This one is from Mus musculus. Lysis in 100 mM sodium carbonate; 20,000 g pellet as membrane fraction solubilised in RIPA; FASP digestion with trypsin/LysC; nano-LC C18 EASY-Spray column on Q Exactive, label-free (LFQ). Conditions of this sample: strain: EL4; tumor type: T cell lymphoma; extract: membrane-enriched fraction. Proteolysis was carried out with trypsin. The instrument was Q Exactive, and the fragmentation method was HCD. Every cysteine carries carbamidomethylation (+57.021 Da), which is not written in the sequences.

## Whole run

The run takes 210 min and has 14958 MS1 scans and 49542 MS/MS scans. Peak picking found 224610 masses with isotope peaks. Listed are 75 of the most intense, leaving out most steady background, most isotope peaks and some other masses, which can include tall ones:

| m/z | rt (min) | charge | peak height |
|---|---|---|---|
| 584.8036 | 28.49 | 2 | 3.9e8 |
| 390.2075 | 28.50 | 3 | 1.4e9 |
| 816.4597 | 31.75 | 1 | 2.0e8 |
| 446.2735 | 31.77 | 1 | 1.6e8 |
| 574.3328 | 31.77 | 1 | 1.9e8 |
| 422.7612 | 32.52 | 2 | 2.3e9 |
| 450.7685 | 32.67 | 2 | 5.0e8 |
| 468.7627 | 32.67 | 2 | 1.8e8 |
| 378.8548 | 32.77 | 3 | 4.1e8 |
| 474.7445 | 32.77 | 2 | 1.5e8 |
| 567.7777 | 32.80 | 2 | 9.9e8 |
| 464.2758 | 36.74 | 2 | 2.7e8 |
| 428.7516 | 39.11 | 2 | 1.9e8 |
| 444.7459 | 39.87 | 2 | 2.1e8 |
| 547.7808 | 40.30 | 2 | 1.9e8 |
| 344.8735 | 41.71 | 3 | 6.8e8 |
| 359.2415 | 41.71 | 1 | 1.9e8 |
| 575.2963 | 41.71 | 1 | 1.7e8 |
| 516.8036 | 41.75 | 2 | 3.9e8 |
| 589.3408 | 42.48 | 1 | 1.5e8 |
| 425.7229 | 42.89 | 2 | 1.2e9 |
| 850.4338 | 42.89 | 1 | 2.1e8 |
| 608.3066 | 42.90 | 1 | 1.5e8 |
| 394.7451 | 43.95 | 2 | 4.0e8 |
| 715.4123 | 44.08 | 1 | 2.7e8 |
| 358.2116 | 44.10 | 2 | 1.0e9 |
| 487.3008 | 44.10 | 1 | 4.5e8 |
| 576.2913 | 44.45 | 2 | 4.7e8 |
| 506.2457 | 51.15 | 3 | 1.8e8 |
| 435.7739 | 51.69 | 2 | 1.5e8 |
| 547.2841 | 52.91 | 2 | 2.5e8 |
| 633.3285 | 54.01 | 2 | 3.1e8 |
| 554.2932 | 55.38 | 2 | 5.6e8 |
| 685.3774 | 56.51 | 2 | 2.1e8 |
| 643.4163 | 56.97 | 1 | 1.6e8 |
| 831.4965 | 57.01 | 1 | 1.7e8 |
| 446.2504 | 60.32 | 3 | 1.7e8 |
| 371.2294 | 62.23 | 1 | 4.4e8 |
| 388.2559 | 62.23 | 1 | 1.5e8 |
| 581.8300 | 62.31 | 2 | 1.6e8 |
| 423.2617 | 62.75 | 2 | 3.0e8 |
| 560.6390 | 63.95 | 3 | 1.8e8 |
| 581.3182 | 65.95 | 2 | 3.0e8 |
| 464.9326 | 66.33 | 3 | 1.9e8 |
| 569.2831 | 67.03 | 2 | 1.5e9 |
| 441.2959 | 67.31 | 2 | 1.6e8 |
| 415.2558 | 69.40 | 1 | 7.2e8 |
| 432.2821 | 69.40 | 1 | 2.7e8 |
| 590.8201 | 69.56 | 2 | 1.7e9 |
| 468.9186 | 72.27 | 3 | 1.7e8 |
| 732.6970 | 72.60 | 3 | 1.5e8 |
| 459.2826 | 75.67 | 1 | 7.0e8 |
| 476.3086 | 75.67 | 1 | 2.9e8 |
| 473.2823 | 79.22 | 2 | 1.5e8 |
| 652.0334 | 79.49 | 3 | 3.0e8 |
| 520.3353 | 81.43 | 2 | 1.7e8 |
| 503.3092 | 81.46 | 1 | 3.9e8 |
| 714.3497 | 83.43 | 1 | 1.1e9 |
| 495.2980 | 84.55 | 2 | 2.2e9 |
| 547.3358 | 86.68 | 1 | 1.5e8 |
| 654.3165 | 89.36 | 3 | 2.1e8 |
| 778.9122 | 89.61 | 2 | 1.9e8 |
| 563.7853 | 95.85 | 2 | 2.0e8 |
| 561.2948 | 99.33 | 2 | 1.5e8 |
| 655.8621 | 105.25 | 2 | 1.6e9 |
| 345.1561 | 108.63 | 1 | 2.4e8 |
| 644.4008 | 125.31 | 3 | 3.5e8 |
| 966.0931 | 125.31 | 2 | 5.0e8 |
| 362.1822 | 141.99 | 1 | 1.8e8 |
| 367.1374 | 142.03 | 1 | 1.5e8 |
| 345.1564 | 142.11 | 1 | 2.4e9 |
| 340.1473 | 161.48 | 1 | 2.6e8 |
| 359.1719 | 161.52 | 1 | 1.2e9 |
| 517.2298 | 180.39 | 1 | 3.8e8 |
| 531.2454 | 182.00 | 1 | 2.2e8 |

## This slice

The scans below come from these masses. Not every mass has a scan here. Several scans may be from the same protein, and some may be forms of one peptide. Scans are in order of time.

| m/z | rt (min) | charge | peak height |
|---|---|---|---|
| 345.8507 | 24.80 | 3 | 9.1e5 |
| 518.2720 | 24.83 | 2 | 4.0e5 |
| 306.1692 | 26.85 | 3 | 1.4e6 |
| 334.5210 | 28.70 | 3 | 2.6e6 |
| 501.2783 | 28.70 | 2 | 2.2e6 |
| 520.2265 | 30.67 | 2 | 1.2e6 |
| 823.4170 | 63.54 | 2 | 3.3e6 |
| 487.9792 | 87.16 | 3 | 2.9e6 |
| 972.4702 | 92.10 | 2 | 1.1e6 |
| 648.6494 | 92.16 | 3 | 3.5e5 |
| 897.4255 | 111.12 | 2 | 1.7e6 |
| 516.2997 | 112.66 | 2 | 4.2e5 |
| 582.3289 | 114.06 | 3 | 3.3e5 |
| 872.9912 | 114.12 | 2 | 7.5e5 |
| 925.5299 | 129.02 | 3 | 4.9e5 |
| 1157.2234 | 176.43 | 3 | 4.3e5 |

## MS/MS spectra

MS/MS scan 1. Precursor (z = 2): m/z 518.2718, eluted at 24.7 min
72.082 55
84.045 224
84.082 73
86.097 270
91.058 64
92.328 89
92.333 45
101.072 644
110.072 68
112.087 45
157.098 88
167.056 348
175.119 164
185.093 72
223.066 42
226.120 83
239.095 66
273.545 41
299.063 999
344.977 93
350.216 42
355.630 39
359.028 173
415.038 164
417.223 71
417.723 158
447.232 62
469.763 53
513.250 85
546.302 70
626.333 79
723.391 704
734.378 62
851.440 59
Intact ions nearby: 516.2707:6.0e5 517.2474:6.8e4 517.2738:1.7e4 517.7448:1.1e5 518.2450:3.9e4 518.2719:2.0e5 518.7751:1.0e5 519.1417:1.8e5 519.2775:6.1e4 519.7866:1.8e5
Ranked matches:
* SPQPLGGSHR: 0.99
From: Linker for activation of T-cells family member 1 (Lat, O54957)
Peaks accounted for: 175.119 -> y1, 513.250 -> y5, 626.333 -> y6, 723.391 -> y7, 851.440 -> y8, 185.093 -> b2, 417.223 -> y8-H2O 2+, 157.098 -> a2, 84.045 -> imm. Q-NH3, 86.097 -> imm. L/I, 101.072 -> imm. Q, 110.072 -> imm. H, 112.087 -> imm. R-NH3

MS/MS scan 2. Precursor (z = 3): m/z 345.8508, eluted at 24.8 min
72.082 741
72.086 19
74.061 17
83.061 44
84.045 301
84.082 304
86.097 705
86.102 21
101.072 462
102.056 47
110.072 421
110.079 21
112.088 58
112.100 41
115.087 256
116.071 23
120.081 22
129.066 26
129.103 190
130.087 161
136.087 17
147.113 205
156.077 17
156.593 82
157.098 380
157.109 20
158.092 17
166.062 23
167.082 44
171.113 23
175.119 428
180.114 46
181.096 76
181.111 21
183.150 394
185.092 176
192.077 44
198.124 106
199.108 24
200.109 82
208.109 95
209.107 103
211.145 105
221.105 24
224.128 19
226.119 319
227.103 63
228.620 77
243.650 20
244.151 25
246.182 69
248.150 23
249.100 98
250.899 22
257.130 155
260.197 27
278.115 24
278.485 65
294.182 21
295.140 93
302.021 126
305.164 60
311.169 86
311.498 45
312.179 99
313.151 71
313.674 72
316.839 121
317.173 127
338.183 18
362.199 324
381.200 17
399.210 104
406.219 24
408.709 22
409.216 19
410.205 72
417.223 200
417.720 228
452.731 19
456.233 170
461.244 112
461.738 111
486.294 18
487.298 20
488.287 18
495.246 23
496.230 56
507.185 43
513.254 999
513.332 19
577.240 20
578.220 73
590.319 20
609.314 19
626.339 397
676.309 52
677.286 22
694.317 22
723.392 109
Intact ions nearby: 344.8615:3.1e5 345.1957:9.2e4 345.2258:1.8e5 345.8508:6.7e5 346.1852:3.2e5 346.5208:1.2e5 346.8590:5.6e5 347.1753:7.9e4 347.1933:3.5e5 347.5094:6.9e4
The same neutral mass as scan 1, at another charge and at about the same time. The peaks in common include scan 1's b2, y1, y5, y6 and y7.
Ranked matches:
* SPQPLGGSHR: 0.99
From: Linker for activation of T-cells family member 1 (Lat, O54957)
Peaks accounted for: 175.119 -> y1, 312.179 -> y2, 156.593 -> y2 2+, 399.210 -> y3, 200.109 -> y3 2+, 456.233 -> y4, 228.620 -> y4 2+, 513.254 -> y5, 257.130 -> y5 2+, 626.339 -> y6, 313.674 -> y6 2+, 723.392 -> y7, 362.199 -> y7 2+, 316.839 -> y9 3+, 185.092 -> b2, 313.151 -> b3, 410.205 -> b4, 157.109 -> y1-H2O, 158.092 -> y1-NH3, 381.200 -> y3-H2O, 495.246 -> y5-H2O, 496.230 -> y5-NH3, 609.314 -> y6-NH3, 417.223 -> y8-H2O 2+, 167.082 -> b2-H2O, 295.140 -> b3-H2O, 157.098 -> a2, 171.113 -> int(LG), 183.150 -> int(PL-CO), 198.124 -> int(PQ-CO), 211.145 -> int(PL), 226.119 -> int(PQ), 84.045 -> imm. Q-NH3, 86.097 -> imm. L/I, 101.072 -> imm. Q, 110.072 -> imm. H, 112.088 -> imm. R-NH3, 317.173 -> y9 3+ isotope

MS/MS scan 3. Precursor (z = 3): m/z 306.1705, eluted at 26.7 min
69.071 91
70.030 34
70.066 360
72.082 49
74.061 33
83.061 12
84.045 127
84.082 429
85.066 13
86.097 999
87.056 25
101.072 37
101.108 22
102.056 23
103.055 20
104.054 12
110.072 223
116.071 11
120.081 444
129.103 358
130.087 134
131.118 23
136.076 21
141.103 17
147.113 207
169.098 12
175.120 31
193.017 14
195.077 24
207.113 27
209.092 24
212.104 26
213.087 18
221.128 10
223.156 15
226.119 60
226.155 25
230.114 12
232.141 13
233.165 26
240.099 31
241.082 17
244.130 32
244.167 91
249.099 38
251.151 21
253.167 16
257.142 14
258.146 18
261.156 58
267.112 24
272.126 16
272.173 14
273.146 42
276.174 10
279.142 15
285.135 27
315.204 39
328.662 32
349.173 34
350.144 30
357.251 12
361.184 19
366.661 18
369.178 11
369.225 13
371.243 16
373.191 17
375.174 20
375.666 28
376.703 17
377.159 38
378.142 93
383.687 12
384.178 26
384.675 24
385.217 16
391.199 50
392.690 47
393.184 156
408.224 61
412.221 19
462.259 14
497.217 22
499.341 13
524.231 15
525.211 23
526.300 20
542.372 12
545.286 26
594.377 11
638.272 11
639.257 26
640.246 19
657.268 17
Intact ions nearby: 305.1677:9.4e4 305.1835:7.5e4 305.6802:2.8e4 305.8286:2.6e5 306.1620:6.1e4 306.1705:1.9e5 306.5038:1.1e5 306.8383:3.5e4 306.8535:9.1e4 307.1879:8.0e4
Ranked matches:
* KKDPGM[Oxidation]PK: 0.65
* FKDPNAPK: 0.20
* something else: 0.15
Another sequence also explains some of the peaks.
From: Probable ATP-dependent RNA helicase DHX34 (Dhx34, Q9DBV3), if the peptide is right
Peaks accounted for, assuming the first: 147.113 -> y1, 74.061 -> y1 2+, 244.167 -> y2, 391.199 -> y3, 545.286 -> y5, 273.146 -> y5 2+, 129.103 -> b2 2+, 526.300 -> b5, 130.087 -> y1-NH3, 226.155 -> y2-H2O, 373.191 -> y3-H2O, 328.662 -> b6-NH3 2+, 101.108 -> a1, 70.066 -> imm. P, 84.082 -> imm. K-NH3, 104.054 -> imm. M

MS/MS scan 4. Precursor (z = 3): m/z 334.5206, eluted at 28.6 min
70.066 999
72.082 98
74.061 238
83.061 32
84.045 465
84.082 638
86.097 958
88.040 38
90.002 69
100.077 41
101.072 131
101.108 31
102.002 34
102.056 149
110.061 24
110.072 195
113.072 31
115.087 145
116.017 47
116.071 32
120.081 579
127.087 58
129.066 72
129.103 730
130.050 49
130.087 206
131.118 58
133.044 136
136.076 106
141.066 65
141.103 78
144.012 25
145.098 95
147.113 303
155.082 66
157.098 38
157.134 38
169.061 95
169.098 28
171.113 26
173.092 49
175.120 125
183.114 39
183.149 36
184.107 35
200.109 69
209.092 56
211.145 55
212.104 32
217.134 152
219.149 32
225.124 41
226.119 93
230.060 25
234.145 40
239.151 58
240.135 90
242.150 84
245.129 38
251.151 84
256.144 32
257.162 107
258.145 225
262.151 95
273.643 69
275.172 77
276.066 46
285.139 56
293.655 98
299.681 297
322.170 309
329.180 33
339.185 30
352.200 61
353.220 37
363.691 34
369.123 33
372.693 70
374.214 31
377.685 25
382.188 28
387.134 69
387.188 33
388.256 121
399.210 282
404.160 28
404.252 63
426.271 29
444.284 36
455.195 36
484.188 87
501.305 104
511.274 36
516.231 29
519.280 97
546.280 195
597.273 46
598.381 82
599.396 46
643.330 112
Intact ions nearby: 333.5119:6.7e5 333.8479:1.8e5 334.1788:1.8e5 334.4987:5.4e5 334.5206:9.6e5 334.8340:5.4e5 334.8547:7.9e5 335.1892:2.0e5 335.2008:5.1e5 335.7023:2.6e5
Ranked matches:
* NPPAAYIQK: 0.85
* something else: 0.15
From: Formin-like protein 1 (Fmnl1, Q9JL26)
Peaks accounted for: 147.113 -> y1, 74.061 -> y1 2+, 275.172 -> y2, 388.256 -> y3, 212.104 -> b2, 129.103 -> y1-H2O, 130.087 -> y1-NH3, 257.162 -> y2-H2O, 258.145 -> y2-NH3, 597.273 -> b6-NH3, 184.107 -> a2, 240.135 -> int(PAA), 70.066 -> imm. P, 84.045 -> imm. Q-NH3, 84.082 -> imm. K-NH3, 86.097 -> imm. L/I, 101.072 -> imm. Q, 101.108 -> imm. K, 136.076 -> imm. Y

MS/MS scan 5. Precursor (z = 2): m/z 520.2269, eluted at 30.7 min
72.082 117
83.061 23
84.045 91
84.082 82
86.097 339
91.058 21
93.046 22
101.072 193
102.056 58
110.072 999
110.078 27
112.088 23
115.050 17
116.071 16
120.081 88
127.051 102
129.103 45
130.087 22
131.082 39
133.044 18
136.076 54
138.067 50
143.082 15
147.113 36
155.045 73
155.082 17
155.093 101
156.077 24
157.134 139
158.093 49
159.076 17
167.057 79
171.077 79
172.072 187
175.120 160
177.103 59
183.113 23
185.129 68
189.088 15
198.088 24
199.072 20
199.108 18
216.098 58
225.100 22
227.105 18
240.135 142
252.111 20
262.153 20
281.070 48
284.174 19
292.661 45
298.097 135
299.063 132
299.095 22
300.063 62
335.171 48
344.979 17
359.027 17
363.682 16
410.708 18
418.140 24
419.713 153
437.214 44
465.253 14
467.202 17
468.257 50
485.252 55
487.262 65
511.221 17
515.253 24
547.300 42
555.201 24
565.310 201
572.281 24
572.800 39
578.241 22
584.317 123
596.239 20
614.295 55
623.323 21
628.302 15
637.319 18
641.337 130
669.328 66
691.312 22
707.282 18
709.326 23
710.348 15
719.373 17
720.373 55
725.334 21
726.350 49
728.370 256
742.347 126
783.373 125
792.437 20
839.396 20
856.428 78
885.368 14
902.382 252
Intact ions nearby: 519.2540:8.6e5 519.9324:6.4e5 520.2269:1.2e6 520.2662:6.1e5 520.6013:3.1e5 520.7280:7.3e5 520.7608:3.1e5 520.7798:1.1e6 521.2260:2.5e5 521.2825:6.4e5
Ranked matches:
* HCQEFYR: 0.99
From: Caspase recruitment domain-containing protein 19 (Card19, Q9D1I2)
Peaks accounted for: 175.120 -> y1, 485.252 -> y3, 614.295 -> y4, 742.347 -> y5, 902.382 -> y6, 298.097 -> b2, 555.201 -> b4, 158.093 -> y1-NH3, 725.334 -> y5-NH3, 885.368 -> y6-NH3, 511.221 -> precursor-H2O 2+, 418.140 -> int(CQE), 84.045 -> imm. E-H2O, 101.072 -> imm. Q, 102.056 -> imm. E, 110.072 -> imm. H, 112.088 -> imm. R-NH3, 120.081 -> imm. F, 133.044 -> imm. C(cam), 136.076 -> imm. Y
Probably mixed in: ALQSGPPQSR (2+, m/z 520.78): 185.129 -> b2, 262.153 -> y2, 487.262 -> y4, 584.317 -> y5, 641.337 -> y6, 728.370 -> y7, 856.428 -> y8

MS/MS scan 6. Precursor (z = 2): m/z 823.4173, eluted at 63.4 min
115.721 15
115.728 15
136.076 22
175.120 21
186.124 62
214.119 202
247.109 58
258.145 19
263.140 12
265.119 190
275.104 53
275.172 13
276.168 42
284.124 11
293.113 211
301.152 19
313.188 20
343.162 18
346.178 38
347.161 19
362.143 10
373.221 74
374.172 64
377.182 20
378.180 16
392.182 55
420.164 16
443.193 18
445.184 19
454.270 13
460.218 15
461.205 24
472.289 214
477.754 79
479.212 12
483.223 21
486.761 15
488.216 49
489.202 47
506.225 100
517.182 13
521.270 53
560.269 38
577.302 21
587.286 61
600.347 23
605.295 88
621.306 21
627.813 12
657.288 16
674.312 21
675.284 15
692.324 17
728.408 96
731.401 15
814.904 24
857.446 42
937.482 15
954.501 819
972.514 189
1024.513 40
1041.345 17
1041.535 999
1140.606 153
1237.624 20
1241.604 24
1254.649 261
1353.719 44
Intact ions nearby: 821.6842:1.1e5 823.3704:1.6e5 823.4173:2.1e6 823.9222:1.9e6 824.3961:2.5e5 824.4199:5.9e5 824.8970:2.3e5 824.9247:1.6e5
Ranked matches:
* EYVNVSPEQQPVTR: 0.99
From: Linker for activation of T-cells family member 1 (Lat, O54957)
Peaks accounted for: 175.120 -> y1, 276.168 -> y2, 472.289 -> y4, 600.347 -> y5, 728.408 -> y6, 857.446 -> y7, 954.501 -> y8, 477.754 -> y8 2+, 1041.535 -> y9, 521.270 -> y9 2+, 1140.606 -> y10, 1254.649 -> y11, 1353.719 -> y12, 293.113 -> b2, 392.182 -> b3, 506.225 -> b4, 605.295 -> b5, 692.324 -> b6, 937.482 -> y8-NH3, 1024.513 -> y9-NH3, 1237.624 -> y11-NH3, 275.104 -> b2-H2O, 374.172 -> b3-H2O, 488.216 -> b4-H2O, 489.202 -> b4-NH3, 587.286 -> b5-H2O, 674.312 -> b6-H2O, 265.119 -> a2, 577.302 -> a5, 814.904 -> precursor-NH3 2+, 186.124 -> int(VN-CO), 214.119 -> int(VN), 263.140 -> int(YV), 301.152 -> int(NVS), 313.188 -> int(VNV), 377.182 -> int(YVN), 483.223 -> int(PEQQ), 136.076 -> imm. Y

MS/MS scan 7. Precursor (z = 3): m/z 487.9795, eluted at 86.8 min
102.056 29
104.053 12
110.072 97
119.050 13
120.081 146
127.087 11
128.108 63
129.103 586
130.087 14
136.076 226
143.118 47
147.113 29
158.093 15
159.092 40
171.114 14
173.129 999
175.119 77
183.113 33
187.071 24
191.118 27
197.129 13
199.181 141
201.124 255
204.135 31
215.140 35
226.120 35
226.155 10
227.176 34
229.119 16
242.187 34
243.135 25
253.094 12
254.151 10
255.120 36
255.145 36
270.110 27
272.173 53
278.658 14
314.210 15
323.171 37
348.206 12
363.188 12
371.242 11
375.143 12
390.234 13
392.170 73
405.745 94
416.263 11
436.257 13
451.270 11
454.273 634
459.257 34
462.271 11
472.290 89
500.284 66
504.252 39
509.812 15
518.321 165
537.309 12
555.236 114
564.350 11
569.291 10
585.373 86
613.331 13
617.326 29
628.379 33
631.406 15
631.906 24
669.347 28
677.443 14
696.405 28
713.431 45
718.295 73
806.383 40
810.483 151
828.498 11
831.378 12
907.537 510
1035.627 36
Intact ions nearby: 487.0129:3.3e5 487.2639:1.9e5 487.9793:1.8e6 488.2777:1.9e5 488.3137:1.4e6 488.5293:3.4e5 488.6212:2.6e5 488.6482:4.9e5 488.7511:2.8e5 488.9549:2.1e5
Ranked matches:
* SILIKPPQITVPR: 0.99
From: Linker for activation of T-cells family member 1 (Lat, O54957)
Peaks accounted for: 175.119 -> y1, 272.173 -> y2, 371.242 -> y3, 472.290 -> y4, 585.373 -> y5, 713.431 -> y6, 810.483 -> y7, 405.745 -> y7 2+, 907.537 -> y8, 454.273 -> y8 2+, 1035.627 -> y9, 518.321 -> y9 2+, 631.406 -> y11 2+, 201.124 -> b2, 314.210 -> b3, 158.093 -> y1-NH3, 255.145 -> y2-NH3, 696.405 -> y6-NH3, 509.812 -> y9-NH3 2+, 183.113 -> b2-H2O, 173.129 -> a2, 197.129 -> int(VP), 199.181 -> int(IL-CO), 215.140 -> int(IT), 226.120 -> int(PQ), 226.155 -> int(KP), 227.176 -> int(IL), 242.187 -> int(IK), 323.171 -> int(PPQ), 436.257 -> int(PPQI), 451.270 -> int(KPPQ), 537.309 -> int(PPQIT)

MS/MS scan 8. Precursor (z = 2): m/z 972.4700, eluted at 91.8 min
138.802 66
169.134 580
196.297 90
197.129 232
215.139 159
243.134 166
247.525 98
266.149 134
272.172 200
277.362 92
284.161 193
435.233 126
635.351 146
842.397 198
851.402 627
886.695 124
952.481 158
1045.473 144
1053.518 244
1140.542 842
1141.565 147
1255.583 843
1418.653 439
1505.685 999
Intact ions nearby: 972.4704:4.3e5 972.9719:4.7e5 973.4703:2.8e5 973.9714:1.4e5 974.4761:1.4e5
Ranked matches:
* ELPVSYDSTSTESLYPR: 0.99
From: Linker for activation of T-cells family member 1 (Lat, O54957)
Peaks accounted for: 272.172 -> y2, 435.233 -> y3, 635.351 -> y5, 952.481 -> y8, 1053.518 -> y9, 1140.542 -> y10, 1255.583 -> y11, 1418.653 -> y12, 1505.685 -> y13, 851.402 -> y15 2+, 243.134 -> b2, 842.397 -> y15-H2O 2+, 215.139 -> a2, 169.134 -> int(PV-CO), 197.129 -> int(PV), 266.149 -> int(PVS-H2O), 284.161 -> int(PVS)

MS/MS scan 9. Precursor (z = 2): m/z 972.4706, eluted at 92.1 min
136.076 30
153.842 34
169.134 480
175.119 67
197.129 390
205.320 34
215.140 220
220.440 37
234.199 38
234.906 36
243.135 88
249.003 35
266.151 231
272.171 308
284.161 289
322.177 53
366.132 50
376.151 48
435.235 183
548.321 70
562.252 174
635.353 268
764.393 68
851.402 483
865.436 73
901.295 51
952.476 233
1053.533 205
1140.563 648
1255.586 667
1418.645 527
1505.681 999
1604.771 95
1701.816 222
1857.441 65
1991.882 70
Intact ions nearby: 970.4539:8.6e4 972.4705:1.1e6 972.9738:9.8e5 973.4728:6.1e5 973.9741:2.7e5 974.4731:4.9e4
Same precursor as scan 8 and at about the same time. The peaks in common include that scan's y5, y8, y9, y10, y11, y12, y13 and y15 2+.
Ranked matches:
* ELPVSYDSTSTESLYPR: 0.99
From: Linker for activation of T-cells family member 1 (Lat, O54957)
Peaks accounted for: 175.119 -> y1, 272.171 -> y2, 435.235 -> y3, 548.321 -> y4, 635.353 -> y5, 764.393 -> y6, 865.436 -> y7, 952.476 -> y8, 1053.533 -> y9, 1140.563 -> y10, 1255.586 -> y11, 1418.645 -> y12, 1505.681 -> y13, 1701.816 -> y15, 851.402 -> y15 2+, 243.135 -> b2, 322.177 -> b3-H2O, 215.140 -> a2, 169.134 -> int(PV-CO), 197.129 -> int(PV), 266.151 -> int(PVS-H2O), 284.161 -> int(PVS), 366.132 -> int(SYD), 562.252 -> int(PVSYD), 136.076 -> imm. Y

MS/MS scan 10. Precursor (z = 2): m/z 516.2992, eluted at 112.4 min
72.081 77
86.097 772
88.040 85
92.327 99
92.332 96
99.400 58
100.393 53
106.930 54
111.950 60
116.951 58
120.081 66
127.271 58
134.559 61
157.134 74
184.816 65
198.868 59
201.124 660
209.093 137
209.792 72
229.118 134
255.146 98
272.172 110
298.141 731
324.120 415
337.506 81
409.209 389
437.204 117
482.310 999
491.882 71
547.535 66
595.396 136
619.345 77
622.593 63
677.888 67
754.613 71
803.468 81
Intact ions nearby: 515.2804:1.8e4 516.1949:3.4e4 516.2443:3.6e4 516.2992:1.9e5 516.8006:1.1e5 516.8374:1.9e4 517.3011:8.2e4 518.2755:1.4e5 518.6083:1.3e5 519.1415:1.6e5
Ranked matches:
* [Gln->pyro-Glu]-QPDLLPIPR: 0.99
From: Linker for activation of T-cells family member 1 (Lat, O54957)
Peaks accounted for: 272.172 -> y2, 482.310 -> y4, 595.396 -> y5, 209.093 -> b2, 324.120 -> b3, 437.204 -> b4, 255.146 -> y2-NH3, 409.209 -> a4, 201.124 -> int(DL-CO), 229.118 -> int(DL), 86.097 -> imm. L/I, 88.040 -> imm. D

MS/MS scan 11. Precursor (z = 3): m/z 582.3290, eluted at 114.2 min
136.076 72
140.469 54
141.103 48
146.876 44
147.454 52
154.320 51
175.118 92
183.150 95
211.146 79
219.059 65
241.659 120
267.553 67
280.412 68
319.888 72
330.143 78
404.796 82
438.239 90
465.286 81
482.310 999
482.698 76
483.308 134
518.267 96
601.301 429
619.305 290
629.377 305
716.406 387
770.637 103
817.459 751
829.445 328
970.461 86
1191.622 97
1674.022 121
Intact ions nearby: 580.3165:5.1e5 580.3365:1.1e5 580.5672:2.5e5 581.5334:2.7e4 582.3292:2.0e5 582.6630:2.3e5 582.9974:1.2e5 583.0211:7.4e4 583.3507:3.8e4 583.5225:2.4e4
Ranked matches:
* TPAVSYPLVTSFPPLR: 0.90
From: Linker for activation of T-cells family member 1 (Lat, O54957)
Peaks accounted for: 175.118 -> y1, 482.310 -> y4, 241.659 -> y4 2+, 629.377 -> y5, 716.406 -> y6, 817.459 -> y7, 619.305 -> b6, 829.445 -> b8, 465.286 -> y4-NH3, 438.239 -> b5-H2O, 601.301 -> b6-H2O, 183.150 -> int(PL-CO), 211.146 -> int(PL), 136.076 -> imm. Y

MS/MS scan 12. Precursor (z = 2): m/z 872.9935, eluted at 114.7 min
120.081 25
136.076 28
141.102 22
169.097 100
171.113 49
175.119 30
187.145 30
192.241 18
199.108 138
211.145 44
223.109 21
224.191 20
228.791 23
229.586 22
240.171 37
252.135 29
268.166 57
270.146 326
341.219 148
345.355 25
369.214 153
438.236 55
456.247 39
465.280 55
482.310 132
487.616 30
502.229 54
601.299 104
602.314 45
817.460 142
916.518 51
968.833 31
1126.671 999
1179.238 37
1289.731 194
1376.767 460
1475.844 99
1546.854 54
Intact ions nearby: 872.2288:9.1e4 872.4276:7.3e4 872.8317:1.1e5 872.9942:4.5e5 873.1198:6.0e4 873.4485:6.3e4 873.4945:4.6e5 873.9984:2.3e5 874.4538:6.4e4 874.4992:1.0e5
Same neutral mass as scan 11, in a different charge state. Recurring here: that scan's y1, y4 and y7.
Ranked matches:
* TPAVSYPLVTSFPPLR: 0.99
From: Linker for activation of T-cells family member 1 (Lat, O54957)
Peaks accounted for: 175.119 -> y1, 482.310 -> y4, 817.460 -> y7, 916.518 -> y8, 1126.671 -> y10, 1289.731 -> y11, 1376.767 -> y12, 1475.844 -> y13, 1546.854 -> y14, 199.108 -> b2, 270.146 -> b3, 369.214 -> b4, 456.247 -> b5, 465.280 -> y4-NH3, 252.135 -> b3-H2O, 438.236 -> b5-H2O, 601.299 -> b6-H2O, 171.113 -> a2, 341.219 -> a4, 141.102 -> int(PA-CO), 169.097 -> int(PA), 211.145 -> int(PL), 268.166 -> int(PAV), 120.081 -> imm. F, 136.076 -> imm. Y

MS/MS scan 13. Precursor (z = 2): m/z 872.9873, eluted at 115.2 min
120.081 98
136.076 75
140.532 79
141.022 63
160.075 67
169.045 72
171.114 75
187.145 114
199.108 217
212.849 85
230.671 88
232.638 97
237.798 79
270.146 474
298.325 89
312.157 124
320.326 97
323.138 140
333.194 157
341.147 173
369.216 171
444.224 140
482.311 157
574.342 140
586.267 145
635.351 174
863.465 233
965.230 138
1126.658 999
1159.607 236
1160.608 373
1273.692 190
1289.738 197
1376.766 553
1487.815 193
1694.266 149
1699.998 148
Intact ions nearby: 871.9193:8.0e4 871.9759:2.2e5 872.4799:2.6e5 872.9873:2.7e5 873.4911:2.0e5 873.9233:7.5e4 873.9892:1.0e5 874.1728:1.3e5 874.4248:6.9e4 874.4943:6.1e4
The same precursor as scan 12 and at about the same time. Recurring here: that scan's b2, b3, b4, y4, y10, y11 and y12.
Ranked matches:
* TPAVSYPLVTSFPPLR: 0.90
From: Linker for activation of T-cells family member 1 (Lat, O54957)
Peaks accounted for: 482.311 -> y4, 1126.658 -> y10, 1289.738 -> y11, 1376.766 -> y12, 199.108 -> b2, 270.146 -> b3, 369.216 -> b4, 171.114 -> a2, 120.081 -> imm. F, 136.076 -> imm. Y

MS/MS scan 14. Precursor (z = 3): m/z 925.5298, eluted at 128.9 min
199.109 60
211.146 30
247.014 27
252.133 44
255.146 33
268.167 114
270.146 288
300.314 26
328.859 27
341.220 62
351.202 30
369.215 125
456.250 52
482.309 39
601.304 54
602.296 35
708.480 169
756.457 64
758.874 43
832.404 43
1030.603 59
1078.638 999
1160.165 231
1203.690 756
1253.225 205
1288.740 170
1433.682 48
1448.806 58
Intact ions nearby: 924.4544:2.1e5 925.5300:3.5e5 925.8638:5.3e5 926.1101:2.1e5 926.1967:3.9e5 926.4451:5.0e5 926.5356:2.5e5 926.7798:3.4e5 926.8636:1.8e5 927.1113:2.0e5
Relative to scan 12, the neutral mass is about 1029.60 Da heavier. Shared peaks include scan 12's b2, b3, b4 and b5.
Ranked matches:
* TPAVSYPLVTSFPPLRQPDLLPIPR: 0.90
From: Linker for activation of T-cells family member 1 (Lat, O54957)
Peaks accounted for: 482.309 -> y4, 708.480 -> y6, 756.457 -> y13 2+, 1078.638 -> y19 2+, 1160.165 -> y20 2+, 1203.690 -> y21 2+, 1253.225 -> y22 2+, 1288.740 -> y23 2+, 199.109 -> b2, 270.146 -> b3, 369.215 -> b4, 456.250 -> b5, 255.146 -> y2-NH3, 1030.603 -> y9-H2O, 252.133 -> b3-H2O, 351.202 -> b4-H2O, 601.304 -> b6-H2O, 341.220 -> a4, 211.146 -> int(PL), 268.167 -> int(PAV)

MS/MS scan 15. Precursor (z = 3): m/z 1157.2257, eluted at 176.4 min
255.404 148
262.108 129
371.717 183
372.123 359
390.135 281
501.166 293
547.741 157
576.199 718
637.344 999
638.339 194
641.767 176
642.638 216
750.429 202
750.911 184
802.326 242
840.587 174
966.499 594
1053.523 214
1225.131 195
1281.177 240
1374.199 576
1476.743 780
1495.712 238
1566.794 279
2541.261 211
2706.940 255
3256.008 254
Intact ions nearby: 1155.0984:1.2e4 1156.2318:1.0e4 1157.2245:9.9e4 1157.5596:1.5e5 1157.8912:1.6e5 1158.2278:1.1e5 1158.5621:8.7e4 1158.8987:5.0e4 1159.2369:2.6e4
Ranked matches:
* [Acetyl]-MDTEGFGELLQQAEQLAAETEGISELPHVER: 0.90
From: Nuclear pore complex protein Nup93 (Nup93, Q8BJ71)
Peaks accounted for: 637.344 -> y5, 750.429 -> y6, 966.499 -> y8, 1566.794 -> y14, 1281.177 -> y23 2+, 1374.199 -> y25 2+, 390.135 -> b3, 576.199 -> b5, 372.123 -> b3-H2O, 501.166 -> b4-H2O

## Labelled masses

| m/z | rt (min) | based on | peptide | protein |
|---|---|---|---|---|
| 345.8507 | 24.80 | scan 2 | SPQPLGGSHR | Lat |
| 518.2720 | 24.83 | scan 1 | SPQPLGGSHR | Lat |
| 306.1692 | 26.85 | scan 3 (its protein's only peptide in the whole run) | KKDPGM[Oxidation]PK (uncertain) | Dhx34, if the peptide is right (rests on one peptide) |
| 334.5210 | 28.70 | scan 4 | NPPAAYIQK | Fmnl1 |
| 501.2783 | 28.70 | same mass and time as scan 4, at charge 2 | NPPAAYIQK | Fmnl1 |
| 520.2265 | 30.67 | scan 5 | HCQEFYR | Card19 |
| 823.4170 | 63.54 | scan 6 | EYVNVSPEQQPVTR | Lat |
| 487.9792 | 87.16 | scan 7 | SILIKPPQITVPR | Lat |
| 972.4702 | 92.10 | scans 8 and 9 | ELPVSYDSTSTESLYPR | Lat |
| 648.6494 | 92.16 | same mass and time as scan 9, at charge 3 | ELPVSYDSTSTESLYPR | Lat |
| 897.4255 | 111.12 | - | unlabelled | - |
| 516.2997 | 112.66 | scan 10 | [Gln->pyro-Glu]-QPDLLPIPR | Lat |
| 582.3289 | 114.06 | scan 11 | TPAVSYPLVTSFPPLR | Lat |
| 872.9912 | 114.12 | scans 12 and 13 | TPAVSYPLVTSFPPLR | Lat |
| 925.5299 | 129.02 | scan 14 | TPAVSYPLVTSFPPLRQPDLLPIPR | Lat |
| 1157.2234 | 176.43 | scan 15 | [Acetyl]-MDTEGFGELLQQAEQLAAETEGISELPHVER | Nup93 |

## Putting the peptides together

- Scans 1, 2, 6, 7, 8, 9, 10, 11, 12, 13 and 14: 7 peptides of Linker for activation of T-cells family member 1 (Lat, O54957). These scans cover residues 32-96 and 194-207 of its 242 residues.